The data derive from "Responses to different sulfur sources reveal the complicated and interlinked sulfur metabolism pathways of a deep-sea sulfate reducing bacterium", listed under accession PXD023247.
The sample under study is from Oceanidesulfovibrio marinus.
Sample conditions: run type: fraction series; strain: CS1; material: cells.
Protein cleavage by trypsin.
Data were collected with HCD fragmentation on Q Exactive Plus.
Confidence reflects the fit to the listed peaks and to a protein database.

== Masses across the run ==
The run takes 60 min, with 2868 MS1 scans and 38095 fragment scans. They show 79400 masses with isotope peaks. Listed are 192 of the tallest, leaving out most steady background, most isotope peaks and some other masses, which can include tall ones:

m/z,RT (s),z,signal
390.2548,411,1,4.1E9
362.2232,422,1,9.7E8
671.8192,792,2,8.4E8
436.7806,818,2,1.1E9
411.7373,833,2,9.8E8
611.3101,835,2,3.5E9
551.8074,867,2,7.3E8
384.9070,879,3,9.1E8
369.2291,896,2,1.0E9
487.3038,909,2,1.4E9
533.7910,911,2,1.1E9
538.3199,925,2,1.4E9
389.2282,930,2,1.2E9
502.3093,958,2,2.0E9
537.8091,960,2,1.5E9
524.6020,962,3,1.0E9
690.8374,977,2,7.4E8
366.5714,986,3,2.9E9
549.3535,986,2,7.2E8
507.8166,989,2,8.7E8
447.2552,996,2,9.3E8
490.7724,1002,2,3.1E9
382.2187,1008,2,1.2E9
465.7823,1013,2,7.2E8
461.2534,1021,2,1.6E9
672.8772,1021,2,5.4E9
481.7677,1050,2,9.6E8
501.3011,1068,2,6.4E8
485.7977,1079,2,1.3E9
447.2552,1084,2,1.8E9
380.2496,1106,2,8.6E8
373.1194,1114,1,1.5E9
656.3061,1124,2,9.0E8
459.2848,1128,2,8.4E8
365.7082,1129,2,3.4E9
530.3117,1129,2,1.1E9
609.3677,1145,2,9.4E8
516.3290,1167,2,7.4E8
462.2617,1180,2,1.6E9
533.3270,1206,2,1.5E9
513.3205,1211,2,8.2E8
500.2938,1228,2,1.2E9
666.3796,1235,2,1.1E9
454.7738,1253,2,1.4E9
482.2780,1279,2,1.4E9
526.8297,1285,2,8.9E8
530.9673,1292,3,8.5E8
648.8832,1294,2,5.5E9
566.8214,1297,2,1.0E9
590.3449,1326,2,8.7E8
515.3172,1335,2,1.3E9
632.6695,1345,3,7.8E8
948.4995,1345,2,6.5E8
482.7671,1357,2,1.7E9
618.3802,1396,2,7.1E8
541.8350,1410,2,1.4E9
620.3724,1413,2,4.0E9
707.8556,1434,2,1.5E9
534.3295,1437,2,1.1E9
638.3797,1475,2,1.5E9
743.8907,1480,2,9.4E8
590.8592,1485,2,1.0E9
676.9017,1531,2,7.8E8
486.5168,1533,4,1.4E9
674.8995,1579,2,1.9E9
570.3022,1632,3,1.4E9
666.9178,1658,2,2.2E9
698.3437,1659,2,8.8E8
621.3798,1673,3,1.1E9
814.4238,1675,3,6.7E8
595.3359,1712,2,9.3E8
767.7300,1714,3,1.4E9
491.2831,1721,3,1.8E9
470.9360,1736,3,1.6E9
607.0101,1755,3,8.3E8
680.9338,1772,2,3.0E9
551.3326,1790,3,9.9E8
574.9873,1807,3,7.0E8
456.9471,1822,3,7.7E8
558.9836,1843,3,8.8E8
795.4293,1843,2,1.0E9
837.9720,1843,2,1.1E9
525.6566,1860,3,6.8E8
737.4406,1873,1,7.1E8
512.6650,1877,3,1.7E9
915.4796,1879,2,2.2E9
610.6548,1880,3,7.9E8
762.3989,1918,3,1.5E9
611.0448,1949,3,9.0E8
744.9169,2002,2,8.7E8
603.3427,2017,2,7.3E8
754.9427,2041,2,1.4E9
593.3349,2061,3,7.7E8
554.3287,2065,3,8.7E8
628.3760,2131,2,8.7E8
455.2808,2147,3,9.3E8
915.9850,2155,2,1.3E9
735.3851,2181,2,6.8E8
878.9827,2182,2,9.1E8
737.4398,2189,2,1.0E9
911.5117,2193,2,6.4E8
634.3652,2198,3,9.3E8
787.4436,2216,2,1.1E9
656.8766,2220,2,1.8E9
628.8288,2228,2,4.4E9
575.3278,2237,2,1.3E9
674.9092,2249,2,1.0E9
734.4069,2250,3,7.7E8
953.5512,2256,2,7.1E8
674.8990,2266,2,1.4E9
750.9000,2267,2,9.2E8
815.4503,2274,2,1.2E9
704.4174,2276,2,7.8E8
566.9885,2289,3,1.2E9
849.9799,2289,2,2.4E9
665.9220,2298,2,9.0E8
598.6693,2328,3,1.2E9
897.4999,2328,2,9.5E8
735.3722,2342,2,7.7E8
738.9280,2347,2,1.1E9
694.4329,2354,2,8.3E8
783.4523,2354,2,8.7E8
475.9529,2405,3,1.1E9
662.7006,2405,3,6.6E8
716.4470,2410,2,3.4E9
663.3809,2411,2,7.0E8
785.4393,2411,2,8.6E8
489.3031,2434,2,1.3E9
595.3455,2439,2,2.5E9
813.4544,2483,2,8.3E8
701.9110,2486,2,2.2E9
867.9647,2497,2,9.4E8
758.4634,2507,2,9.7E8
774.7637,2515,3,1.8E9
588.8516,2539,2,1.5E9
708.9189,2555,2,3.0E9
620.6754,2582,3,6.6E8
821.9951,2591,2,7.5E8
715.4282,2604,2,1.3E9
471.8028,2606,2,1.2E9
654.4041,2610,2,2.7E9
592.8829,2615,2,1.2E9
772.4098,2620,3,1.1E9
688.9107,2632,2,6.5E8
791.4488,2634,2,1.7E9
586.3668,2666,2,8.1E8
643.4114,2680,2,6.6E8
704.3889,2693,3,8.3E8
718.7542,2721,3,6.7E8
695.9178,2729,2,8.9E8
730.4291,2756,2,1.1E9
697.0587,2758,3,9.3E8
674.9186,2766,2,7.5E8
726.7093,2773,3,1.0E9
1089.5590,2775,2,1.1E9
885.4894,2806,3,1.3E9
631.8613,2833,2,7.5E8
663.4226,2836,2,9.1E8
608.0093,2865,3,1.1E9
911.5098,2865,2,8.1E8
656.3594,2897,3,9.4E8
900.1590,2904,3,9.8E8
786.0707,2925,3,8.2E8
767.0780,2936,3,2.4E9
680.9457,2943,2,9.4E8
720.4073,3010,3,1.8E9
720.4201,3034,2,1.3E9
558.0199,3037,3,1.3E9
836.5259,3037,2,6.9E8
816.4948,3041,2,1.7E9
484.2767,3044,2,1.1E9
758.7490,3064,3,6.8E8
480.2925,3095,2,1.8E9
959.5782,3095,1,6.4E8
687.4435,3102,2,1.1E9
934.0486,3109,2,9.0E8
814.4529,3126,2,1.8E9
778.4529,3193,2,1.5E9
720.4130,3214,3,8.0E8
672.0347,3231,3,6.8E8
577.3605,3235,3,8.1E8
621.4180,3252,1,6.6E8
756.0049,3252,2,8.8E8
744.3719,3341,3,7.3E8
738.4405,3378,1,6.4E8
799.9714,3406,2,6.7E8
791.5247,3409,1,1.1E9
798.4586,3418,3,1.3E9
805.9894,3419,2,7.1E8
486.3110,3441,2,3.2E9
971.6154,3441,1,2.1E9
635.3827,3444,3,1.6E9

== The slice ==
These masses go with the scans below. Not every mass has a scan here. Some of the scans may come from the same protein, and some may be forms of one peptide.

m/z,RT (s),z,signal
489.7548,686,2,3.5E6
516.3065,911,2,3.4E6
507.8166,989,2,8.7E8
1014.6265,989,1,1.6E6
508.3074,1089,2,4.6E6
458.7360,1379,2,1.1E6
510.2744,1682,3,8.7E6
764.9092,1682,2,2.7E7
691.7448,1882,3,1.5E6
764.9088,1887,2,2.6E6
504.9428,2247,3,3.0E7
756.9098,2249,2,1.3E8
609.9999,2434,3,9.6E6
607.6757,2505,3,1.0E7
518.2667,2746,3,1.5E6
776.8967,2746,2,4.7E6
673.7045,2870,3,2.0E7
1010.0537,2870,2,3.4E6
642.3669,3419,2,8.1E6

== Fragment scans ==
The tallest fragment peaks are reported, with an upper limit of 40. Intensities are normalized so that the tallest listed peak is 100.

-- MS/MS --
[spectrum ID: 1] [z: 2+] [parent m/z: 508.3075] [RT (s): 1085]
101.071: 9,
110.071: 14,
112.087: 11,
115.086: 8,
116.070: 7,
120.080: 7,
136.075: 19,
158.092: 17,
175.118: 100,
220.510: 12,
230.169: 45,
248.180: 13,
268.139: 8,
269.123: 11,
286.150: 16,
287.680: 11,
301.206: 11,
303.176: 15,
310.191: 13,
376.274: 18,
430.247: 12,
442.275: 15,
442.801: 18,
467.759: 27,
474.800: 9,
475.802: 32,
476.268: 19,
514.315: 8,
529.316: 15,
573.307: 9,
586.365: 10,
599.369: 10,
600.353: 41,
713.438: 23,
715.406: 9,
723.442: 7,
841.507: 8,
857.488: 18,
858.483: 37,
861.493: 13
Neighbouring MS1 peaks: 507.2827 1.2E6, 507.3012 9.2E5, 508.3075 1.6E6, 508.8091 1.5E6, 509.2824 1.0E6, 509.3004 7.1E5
Labelled peaks:
mz,ion
175.118,y1 +R
303.176,y2 +Q
586.365,y5 +VAL
715.406,y6 +Q[+0.9840]
301.206,b1 +[+229.1629]-A
430.247,b2 +Q[+0.9840]
529.316,b3 +V
600.353,b4 +A
713.438,b5 +L
158.092,y1-NH3
286.150,y2-NH3
101.071,imm(Q)
112.087,imm(R-NH3)
230.169,intact tag
Candidate: [+229.1629]-AQ[+0.9840]VALQR
Match confidence: 0.99
Lower-ranked matches: nothing close
Source protein: ATP synthase epsilon chain (atpC, A0A6P1ZNR2)

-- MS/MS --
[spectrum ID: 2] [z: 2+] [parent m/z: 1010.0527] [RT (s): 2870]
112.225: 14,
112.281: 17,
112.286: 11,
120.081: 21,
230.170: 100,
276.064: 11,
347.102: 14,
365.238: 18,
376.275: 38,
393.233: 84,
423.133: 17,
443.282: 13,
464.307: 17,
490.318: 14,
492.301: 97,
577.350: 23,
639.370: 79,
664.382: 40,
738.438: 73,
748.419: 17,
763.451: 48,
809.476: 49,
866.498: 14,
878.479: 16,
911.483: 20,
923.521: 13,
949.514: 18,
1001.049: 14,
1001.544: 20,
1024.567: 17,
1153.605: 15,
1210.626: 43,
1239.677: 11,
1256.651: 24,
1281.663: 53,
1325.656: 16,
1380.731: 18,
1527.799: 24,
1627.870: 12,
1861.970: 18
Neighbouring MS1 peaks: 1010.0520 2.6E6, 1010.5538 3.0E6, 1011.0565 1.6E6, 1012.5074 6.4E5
Labelled peaks:
mz,ion
376.275,y1 +K[+229.1629]
490.318,y2 +N
577.350,y3 +S
664.382,y4 +S
763.451,y5 +V
878.479,y6 +D
949.514,y7 +A
1153.605,y9 +GF
1210.626,y10 +G
1281.663,y11 +A
1380.731,y12 +V
1527.799,y13 +F
393.233,b1 +[+229.1629]-Y
492.301,b2 +V
639.370,b3 +F
738.438,b4 +V
809.476,b5 +A
866.498,b6 +G
923.521,b7 +G
1256.651,b10 +FAD
365.238,a1
464.307,a2
1001.049,precursor-H2O 2+
1001.544,precursor-NH3 2+
120.081,imm(F)
230.170,intact tag
Candidate: [+229.1629]-YVFVAGGFADVSSNK[+229.1629]
Match confidence: 0.99
Lower-ranked matches: nothing close
Source protein: ATP synthase epsilon chain (atpC, A0A6P1ZNR2)

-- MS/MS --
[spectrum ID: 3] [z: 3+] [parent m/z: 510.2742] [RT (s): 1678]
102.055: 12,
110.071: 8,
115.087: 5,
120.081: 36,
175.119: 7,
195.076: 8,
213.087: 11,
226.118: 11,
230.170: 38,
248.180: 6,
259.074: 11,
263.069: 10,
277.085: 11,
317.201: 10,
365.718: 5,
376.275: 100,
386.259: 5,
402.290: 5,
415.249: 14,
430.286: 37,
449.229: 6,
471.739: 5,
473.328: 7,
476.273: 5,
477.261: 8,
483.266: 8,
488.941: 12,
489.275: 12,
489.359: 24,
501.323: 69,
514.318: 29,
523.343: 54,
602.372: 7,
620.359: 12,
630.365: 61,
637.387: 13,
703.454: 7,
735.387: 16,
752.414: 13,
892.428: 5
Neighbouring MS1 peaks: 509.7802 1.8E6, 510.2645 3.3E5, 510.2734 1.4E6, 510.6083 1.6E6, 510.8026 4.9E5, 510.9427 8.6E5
Labelled peaks:
mz,ion
376.275,y1 +K[+229.1629]
523.343,y2 +F
637.387,y3 +N
752.414,y4 +D
317.201,b1 +[+229.1629]-S
430.286,b2 +L
501.323,b3 +A
630.365,b4 +E
892.428,b6 +M[+15.9949]D
620.359,y3-NH3
735.387,y4-NH3
402.290,a2
473.328,a3
602.372,a4
488.941,precursor-CH4SO 3+
259.074,int EM[+15.9949]-H2O
263.069,int M[+15.9949]D
277.085,int EM[+15.9949]
102.055,imm(E)
120.081,imm(F)
230.170,intact tag
489.275,precursor-CH4SO 3+ 13C
Candidate: [+229.1629]-SLAEM[+15.9949]DNFK[+229.1629]
Match confidence: 0.99
Lower-ranked matches: nothing close
Source protein: Protein GrpE (grpE, A0A6P1ZE22)

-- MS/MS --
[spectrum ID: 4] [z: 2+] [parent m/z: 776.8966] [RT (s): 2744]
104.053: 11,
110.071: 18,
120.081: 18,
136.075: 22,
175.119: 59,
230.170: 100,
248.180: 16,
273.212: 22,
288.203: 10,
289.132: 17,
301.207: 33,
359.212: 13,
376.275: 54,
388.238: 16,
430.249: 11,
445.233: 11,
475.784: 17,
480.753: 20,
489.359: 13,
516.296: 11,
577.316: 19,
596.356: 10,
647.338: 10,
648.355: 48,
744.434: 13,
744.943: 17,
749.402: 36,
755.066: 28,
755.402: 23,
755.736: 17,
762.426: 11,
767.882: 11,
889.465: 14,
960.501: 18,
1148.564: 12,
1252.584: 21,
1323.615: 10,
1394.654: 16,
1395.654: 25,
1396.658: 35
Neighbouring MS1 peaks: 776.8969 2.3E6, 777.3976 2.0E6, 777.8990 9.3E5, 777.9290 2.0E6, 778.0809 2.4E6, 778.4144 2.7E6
Labelled peaks:
mz,ion
175.119,y1 +R
1252.584,y12
301.207,b1 +[+229.1629]-A
388.238,b2 +S
516.296,b4 +GA
647.338,b5 +M
889.465,b7 +EL
960.501,b8 +A
1148.564,b10 +MG
289.132,y2-NH3
273.212,a1
104.053,imm(M)
230.170,intact tag
Candidate: [+229.1629]-ASGAMELAMGVMR
Match confidence: 0.99
Lower-ranked matches: nothing close
Source protein: Uncharacterized protein (DQK91_19615, A0A6P1ZCB0)

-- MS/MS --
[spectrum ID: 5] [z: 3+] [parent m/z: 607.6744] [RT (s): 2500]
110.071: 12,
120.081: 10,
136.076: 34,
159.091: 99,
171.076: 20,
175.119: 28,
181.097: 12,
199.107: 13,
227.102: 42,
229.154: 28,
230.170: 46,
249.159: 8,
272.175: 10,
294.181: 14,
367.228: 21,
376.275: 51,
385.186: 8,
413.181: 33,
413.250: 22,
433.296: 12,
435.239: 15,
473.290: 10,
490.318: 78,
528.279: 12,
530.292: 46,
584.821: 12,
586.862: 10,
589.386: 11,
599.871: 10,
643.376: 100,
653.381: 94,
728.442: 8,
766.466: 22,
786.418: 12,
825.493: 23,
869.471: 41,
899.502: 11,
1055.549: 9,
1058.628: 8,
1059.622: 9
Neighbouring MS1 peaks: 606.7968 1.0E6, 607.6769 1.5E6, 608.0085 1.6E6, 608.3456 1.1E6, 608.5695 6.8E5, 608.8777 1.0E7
Labelled peaks:
mz,ion
376.275,y1 +K[+229.1629]
490.318,y2 +N
653.381,y3 +Y
766.466,y4 +L
367.228,b1 +[+229.1629]-H
530.292,b2 +Y
643.376,b3 +I
869.471,b5 +PE
435.239,b5 2+
1055.549,b6 +W
528.279,b6 2+
584.821,b7 2+ +L
473.290,y2-NH3
199.107,int PE-CO
227.102,int PE
413.181,int PEW
110.071,imm(H)
136.076,imm(Y)
159.091,imm(W)
230.170,intact tag
Candidate: [+229.1629]-HYIPEWLYNK[+229.1629]
Match confidence: 0.99
Lower-ranked matches: nothing close
Source protein: CpsD/CapB family tyrosine-protein kinase (E8L03_01680, A0ABX6NAU7)

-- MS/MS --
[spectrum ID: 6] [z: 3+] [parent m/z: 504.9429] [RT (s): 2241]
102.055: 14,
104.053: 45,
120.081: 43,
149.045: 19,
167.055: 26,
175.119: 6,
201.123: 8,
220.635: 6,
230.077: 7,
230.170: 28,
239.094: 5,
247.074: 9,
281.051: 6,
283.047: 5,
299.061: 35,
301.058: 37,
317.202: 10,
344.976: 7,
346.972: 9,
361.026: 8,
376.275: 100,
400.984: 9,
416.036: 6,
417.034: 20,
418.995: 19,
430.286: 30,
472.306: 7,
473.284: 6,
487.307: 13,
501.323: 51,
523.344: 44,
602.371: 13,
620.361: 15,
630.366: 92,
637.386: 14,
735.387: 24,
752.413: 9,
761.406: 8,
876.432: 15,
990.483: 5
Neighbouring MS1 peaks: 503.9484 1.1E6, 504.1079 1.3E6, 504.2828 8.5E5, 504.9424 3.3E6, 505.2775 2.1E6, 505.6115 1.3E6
Against scan 3, the neutral mass is about 15.99 Da lighter. Shared peaks include that scan's b1, b2, b3, b4, y1, y2, y3 and y4. Shifted by that mass: that scan's b6 to 876.432.
Labelled peaks:
mz,ion
376.275,y1 +K[+229.1629]
523.344,y2 +F
637.386,y3 +N
752.413,y4 +D
317.202,b1 +[+229.1629]-S
430.286,b2 +L
501.323,b3 +A
630.366,b4 +E
761.406,b5 +M
876.432,b6 +D
990.483,b7 +N
620.361,y3-NH3
735.387,y4-NH3
602.371,a4
230.077,int DN
247.074,int MD
102.055,imm(E)
104.053,imm(M)
120.081,imm(F)
230.170,intact tag
Candidate: [+229.1629]-SLAEMDNFK[+229.1629]
Match confidence: 0.99
Lower-ranked matches: nothing close
Source protein: Protein GrpE (grpE, A0A6P1ZE22)

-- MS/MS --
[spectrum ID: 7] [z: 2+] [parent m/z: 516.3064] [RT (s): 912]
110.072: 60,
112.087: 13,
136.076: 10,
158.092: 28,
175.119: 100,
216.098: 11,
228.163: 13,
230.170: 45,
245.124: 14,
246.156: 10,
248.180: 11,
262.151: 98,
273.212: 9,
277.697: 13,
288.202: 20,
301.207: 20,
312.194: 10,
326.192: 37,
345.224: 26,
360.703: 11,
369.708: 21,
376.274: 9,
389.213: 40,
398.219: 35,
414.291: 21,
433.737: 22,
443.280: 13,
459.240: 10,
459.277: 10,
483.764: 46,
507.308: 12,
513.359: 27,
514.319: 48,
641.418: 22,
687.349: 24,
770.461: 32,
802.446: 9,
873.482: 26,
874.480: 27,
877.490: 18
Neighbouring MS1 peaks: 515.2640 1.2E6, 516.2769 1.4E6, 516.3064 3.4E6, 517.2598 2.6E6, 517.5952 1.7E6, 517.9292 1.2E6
Labelled peaks:
mz,ion
175.119,y1 +R
262.151,y2 +S
301.207,b1 +[+229.1629]-A
414.291,b2 +L
513.359,b3 +V
641.418,b4 +Q
770.461,b5 +E
158.092,y1-NH3
245.124,y2-NH3
273.212,a1
112.087,imm(R-NH3)
230.170,intact tag
Candidate: [+229.1629]-ALVQESR
Match confidence: 0.99
Lower-ranked matches: nothing close
Source protein: histidine kinase (DQK91_01550, A0A6P1ZLH8)

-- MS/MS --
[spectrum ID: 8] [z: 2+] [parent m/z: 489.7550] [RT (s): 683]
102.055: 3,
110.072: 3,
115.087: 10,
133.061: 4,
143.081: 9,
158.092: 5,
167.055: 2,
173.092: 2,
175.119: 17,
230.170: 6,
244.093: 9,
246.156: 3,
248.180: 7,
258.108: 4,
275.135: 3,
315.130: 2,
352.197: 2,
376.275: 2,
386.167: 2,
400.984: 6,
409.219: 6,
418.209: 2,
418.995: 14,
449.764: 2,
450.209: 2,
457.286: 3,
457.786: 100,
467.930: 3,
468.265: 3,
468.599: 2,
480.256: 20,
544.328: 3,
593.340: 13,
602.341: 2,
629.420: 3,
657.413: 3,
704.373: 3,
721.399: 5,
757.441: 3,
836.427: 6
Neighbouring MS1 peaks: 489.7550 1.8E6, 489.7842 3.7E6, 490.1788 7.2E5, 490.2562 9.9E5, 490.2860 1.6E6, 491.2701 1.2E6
Labelled peaks:
mz,ion
175.119,y1 +R
246.156,y2 +A
409.219,y3 +Y
480.256,y4 +A
593.340,y5 +I
721.399,y6 +Q
836.427,y7 +D
143.081,b2 +AA
258.108,b3 +D
386.167,b4 +Q
158.092,y1-NH3
704.373,y6-NH3
115.087,a2
315.130,int ADQ
Candidate: AADQIAYAR
Match confidence: 0.99
Lower-ranked matches: nothing close
Source protein: ATP synthase epsilon chain (atpC, A0A6P1ZNR2)

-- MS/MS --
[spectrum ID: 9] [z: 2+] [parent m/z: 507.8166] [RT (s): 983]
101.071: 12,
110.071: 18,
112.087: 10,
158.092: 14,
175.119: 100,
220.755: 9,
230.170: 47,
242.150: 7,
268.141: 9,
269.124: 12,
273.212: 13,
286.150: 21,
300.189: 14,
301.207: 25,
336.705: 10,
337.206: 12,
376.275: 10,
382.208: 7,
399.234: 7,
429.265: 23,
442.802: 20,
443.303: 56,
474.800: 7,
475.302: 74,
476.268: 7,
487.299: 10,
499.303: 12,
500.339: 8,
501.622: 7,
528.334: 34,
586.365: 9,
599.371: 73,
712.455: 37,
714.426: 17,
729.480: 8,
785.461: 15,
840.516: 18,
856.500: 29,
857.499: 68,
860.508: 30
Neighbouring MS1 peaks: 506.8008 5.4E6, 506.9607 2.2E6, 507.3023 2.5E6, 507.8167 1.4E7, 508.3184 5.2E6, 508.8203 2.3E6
Compared with scan 1, this peptide measures about 0.98 Da lighter. Shared peaks include that scan's b1, y1 and y5. Shifted by that mass: scan 1's b2 to 429.265, b3 to 528.334, b4 to 599.371, b5 to 712.455, y6 to 714.426.
Labelled peaks:
mz,ion
175.119,y1 +R
487.299,y4 +ALQ
586.365,y5 +V
714.426,y6 +Q
301.207,b1 +[+229.1629]-A
429.265,b2 +Q
528.334,b3 +V
599.371,b4 +A
712.455,b5 +L
840.516,b6 +Q
158.092,y1-NH3
286.150,y2-NH3
399.234,y3-NH3
273.212,a1
500.339,a3
499.303,precursor-NH3 2+
242.150,int LQ
101.071,imm(Q)
112.087,imm(R-NH3)
230.170,intact tag
Candidate: [+229.1629]-AQVALQR
Match confidence: 0.99
Lower-ranked matches: nothing close
Source protein: ATP synthase epsilon chain (atpC, A0A6P1ZNR2)

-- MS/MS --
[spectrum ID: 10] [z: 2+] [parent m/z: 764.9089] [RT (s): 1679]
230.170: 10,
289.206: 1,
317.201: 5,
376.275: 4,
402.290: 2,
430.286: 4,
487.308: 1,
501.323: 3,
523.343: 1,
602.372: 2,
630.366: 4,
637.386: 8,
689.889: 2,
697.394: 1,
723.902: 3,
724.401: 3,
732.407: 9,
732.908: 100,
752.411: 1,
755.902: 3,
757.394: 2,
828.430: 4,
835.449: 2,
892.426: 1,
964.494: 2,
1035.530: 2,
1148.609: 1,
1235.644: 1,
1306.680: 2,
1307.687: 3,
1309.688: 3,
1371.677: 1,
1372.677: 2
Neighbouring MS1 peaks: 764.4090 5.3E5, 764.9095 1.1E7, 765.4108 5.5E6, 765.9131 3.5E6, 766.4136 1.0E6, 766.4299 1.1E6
Same neutral mass as scan 3, at another charge and at about the same time. The peaks in common include that scan's b2, b3, b4, b6, y1, y2, y3 and y4.
Labelled peaks:
mz,ion
376.275,y1 +K[+229.1629]
523.343,y2 +F
637.386,y3 +N
752.411,y4 +D
317.201,b1 +[+229.1629]-S
430.286,b2 +L
501.323,b3 +A
630.366,b4 +E
892.426,b6 +M[+15.9949]D
835.449,y5-CH4SO
964.494,y6-CH4SO
1035.530,y7-CH4SO
1148.609,y8-CH4SO
828.430,b6-CH4SO
289.206,a1
402.290,a2
602.372,a4
732.908,precursor-CH4SO 2+
755.902,precursor-H2O 2+
230.170,intact tag
Candidate: [+229.1629]-SLAEM[+15.9949]DNFK[+229.1629]
Match confidence: 0.99
Lower-ranked matches: nothing close
Source protein: Protein GrpE (grpE, A0A6P1ZE22)

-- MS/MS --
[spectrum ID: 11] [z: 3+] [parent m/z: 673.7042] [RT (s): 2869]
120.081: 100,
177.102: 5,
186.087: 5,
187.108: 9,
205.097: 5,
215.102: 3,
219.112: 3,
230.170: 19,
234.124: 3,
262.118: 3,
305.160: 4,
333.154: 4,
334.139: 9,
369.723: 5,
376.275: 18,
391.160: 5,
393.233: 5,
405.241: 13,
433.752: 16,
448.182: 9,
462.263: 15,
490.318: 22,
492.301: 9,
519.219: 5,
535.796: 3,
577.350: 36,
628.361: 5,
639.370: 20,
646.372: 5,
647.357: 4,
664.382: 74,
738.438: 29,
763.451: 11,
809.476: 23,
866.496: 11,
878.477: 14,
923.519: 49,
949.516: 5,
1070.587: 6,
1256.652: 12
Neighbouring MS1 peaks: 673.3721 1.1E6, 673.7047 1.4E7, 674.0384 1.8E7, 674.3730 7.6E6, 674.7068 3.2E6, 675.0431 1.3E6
The same neutral mass as scan 2, at another charge and at about the same time. Recurring here: scan 2's b10, y1, y2, y3, y4, y5, y6 and y7.
Labelled peaks:
mz,ion
376.275,y1 +K[+229.1629]
490.318,y2 +N
577.350,y3 +S
664.382,y4 +S
763.451,y5 +V
878.477,y6 +D
949.516,y7 +A
393.233,b1 +[+229.1629]-Y
492.301,b2 +V
639.370,b3 +F
738.438,b4 +V
809.476,b5 +A
866.496,b6 +G
923.519,b7 +G
1070.587,b8 +F
1256.652,b10 +AD
646.372,y4-H2O
647.357,y4-NH3
177.102,int GF-CO
186.087,int AGG
187.108,int VS
205.097,int GF
215.102,int DV
219.112,int FA
262.118,int GGF
333.154,int AGGF
334.139,int FAD
391.160,int GFAD
120.081,imm(F)
230.170,intact tag
Candidate: [+229.1629]-YVFVAGGFADVSSNK[+229.1629]
Match confidence: 0.99
Lower-ranked matches: nothing close
Source protein: ATP synthase epsilon chain (atpC, A0A6P1ZNR2)

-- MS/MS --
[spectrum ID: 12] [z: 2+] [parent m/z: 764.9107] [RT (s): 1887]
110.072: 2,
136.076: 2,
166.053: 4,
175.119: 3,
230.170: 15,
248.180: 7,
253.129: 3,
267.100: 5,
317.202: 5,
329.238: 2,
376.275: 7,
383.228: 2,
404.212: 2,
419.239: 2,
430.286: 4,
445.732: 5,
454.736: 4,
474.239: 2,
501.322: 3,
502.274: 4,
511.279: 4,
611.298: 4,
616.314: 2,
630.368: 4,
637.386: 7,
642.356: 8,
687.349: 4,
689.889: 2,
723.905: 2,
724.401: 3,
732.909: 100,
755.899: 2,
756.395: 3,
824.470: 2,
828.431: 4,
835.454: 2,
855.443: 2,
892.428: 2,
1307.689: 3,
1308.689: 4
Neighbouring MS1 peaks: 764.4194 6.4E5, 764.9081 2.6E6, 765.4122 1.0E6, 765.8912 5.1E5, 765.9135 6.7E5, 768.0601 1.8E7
The same precursor as scan 10, but 3 min later. The peaks in common include scan 10's b1, b2, b3, b4, b6, y1 and y3.
Labelled peaks:
mz,ion
376.275,y1 +K[+229.1629]
637.386,y3 +NF
317.202,b1 +[+229.1629]-S
430.286,b2 +L
501.322,b3 +A
630.368,b4 +E
892.428,b6 +M[+15.9949]D
835.454,y5-CH4SO
828.431,b6-CH4SO
732.909,precursor-CH4SO 2+
755.899,precursor-H2O 2+
756.395,precursor-NH3 2+
230.170,intact tag
Candidate: [+229.1629]-SLAEM[+15.9949]DNFK[+229.1629]
Match confidence: 0.90
Lower-ranked matches: nothing close
Source protein: Protein GrpE (grpE, A0A6P1ZE22)

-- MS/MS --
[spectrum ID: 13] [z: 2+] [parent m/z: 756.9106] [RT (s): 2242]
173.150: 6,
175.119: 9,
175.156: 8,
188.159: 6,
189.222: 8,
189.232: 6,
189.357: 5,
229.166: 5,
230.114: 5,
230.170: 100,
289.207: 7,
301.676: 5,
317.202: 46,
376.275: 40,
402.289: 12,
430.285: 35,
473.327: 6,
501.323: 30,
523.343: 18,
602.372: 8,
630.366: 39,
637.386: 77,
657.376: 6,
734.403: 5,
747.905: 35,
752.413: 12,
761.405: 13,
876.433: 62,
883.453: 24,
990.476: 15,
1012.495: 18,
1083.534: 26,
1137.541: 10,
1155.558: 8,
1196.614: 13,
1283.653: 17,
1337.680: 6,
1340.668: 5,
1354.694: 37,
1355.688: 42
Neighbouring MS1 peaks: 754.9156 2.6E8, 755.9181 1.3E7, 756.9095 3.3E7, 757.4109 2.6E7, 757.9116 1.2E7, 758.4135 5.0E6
Same neutral mass as scan 6, in a different charge state and at about the same time. The peaks in common include scan 6's b4, b5, b6, b7, y1, y2, y3 and y4.
Labelled peaks:
mz,ion
376.275,y1 +K[+229.1629]
523.343,y2 +F
637.386,y3 +N
752.413,y4 +D
883.453,y5 +M
1012.495,y6 +E
1083.534,y7 +A
1196.614,y8 +L
317.202,b1 +[+229.1629]-S
430.285,b2 +L
501.323,b3 +A
630.366,b4 +E
761.405,b5 +M
876.433,b6 +D
990.476,b7 +N
1137.541,b8 +F
734.403,y4-H2O
289.207,a1
402.289,a2
473.327,a3
602.372,a4
747.905,precursor-H2O 2+
230.170,intact tag
Candidate: [+229.1629]-SLAEMDNFK[+229.1629]
Match confidence: 0.99
Lower-ranked matches: nothing close
Source protein: Protein GrpE (grpE, A0A6P1ZE22)

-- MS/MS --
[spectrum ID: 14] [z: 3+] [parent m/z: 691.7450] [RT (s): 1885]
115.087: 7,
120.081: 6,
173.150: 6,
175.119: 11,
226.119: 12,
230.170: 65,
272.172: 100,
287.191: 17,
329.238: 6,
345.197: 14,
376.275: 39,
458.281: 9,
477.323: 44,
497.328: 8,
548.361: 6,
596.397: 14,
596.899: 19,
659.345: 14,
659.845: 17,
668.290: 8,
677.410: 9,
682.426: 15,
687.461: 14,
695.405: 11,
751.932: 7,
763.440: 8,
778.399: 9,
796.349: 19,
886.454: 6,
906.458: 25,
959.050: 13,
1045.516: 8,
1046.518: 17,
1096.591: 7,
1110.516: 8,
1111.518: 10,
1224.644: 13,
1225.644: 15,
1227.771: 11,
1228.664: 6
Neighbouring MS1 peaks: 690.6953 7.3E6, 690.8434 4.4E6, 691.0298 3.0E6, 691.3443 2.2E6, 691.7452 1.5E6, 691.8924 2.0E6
Labelled peaks:
mz,ion
376.275,y1 +K[+229.1629]
548.361,y3 +TA
751.932,y10 2+
329.238,b1 +[+229.1629]-V
458.281,b2 +E
677.410,b8 2+
763.440,b10 2+ +GD
230.170,intact tag
Candidate: [+229.1629]-VEIPVNK[+229.1629]DGDTAK[+229.1629]
Match confidence: 0.80
Lower-ranked matches: nothing close
Source protein: Protein GrpE (grpE, A0A6P1ZE22), if the peptide is right
Further peaks fit a co-eluting peptide: [+229.1629]-GPIYMDTK[+229.1629] (2+, m/z 691.89): y2 477.323, b3 497.328, y5 886.454, b6 906.458, y7 1096.591

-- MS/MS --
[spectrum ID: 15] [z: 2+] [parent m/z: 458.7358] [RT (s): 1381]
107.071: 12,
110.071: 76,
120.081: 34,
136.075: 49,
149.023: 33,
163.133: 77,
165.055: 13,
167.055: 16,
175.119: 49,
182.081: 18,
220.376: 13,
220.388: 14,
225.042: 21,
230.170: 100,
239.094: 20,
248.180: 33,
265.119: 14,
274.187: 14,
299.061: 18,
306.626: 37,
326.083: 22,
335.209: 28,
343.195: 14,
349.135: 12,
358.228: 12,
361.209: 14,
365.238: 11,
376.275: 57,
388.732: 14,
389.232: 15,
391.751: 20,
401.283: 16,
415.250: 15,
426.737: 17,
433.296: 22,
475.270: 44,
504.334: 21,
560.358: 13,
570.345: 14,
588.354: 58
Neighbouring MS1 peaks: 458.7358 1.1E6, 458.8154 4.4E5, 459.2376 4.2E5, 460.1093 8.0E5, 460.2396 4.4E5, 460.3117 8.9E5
Labelled peaks: no ion series assigned
Candidate: unknown

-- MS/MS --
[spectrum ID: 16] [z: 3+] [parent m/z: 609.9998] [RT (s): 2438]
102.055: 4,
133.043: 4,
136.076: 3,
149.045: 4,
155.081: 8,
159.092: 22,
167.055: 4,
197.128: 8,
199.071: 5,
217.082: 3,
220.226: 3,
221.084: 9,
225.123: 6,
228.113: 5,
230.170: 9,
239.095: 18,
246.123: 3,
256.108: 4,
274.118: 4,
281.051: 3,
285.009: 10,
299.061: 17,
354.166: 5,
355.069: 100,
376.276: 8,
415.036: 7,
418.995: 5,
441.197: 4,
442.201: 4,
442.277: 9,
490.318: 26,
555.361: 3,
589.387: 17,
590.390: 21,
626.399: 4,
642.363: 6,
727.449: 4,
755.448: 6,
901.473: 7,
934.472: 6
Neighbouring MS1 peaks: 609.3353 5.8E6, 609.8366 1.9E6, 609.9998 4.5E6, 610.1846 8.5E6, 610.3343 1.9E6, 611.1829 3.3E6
Labelled peaks: no ion series assigned
Candidate: no reliable match

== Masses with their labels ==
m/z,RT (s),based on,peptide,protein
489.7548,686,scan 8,AADQIAYAR,atpC
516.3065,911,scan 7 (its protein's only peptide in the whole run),[+229.1629]-ALVQESR,histidine kinase (A0A6P1ZLH8) (rests on one peptide)
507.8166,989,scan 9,[+229.1629]-AQVALQR,atpC
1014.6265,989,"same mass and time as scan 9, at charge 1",[+229.1629]-AQVALQR,atpC
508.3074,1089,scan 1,[+229.1629]-AQ[+0.9840]VALQR,atpC
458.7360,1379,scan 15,unknown,-
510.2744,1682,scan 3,[+229.1629]-SLAEM[+15.9949]DNFK[+229.1629],grpE
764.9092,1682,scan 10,[+229.1629]-SLAEM[+15.9949]DNFK[+229.1629],grpE
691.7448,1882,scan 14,[+229.1629]-VEIPVNK[+229.1629]DGDTAK[+229.1629] (uncertain),"grpE, if the peptide is right"
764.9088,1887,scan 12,[+229.1629]-SLAEM[+15.9949]DNFK[+229.1629],grpE
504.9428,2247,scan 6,[+229.1629]-SLAEMDNFK[+229.1629],grpE
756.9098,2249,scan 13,[+229.1629]-SLAEMDNFK[+229.1629],grpE
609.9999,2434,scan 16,unknown,-
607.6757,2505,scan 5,[+229.1629]-HYIPEWLYNK[+229.1629],CpsD/CapB family tyrosine-protein kinase (A0ABX6NAU7)
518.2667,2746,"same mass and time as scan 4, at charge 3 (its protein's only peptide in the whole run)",[+229.1629]-ASGAMELAMGVMR,Uncharacterized protein (A0A6P1ZCB0) (rests on one peptide)
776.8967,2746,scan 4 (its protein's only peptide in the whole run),[+229.1629]-ASGAMELAMGVMR,Uncharacterized protein (A0A6P1ZCB0) (rests on one peptide)
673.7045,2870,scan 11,[+229.1629]-YVFVAGGFADVSSNK[+229.1629],atpC
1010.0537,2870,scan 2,[+229.1629]-YVFVAGGFADVSSNK[+229.1629],atpC
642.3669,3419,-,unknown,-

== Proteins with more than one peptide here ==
- Scans 1, 2, 8, 9 and 11: 3 peptides of ATP synthase epsilon chain (atpC, A0A6P1ZNR2). These scans cover residues 61-75 and 108-123 of its 134 residues.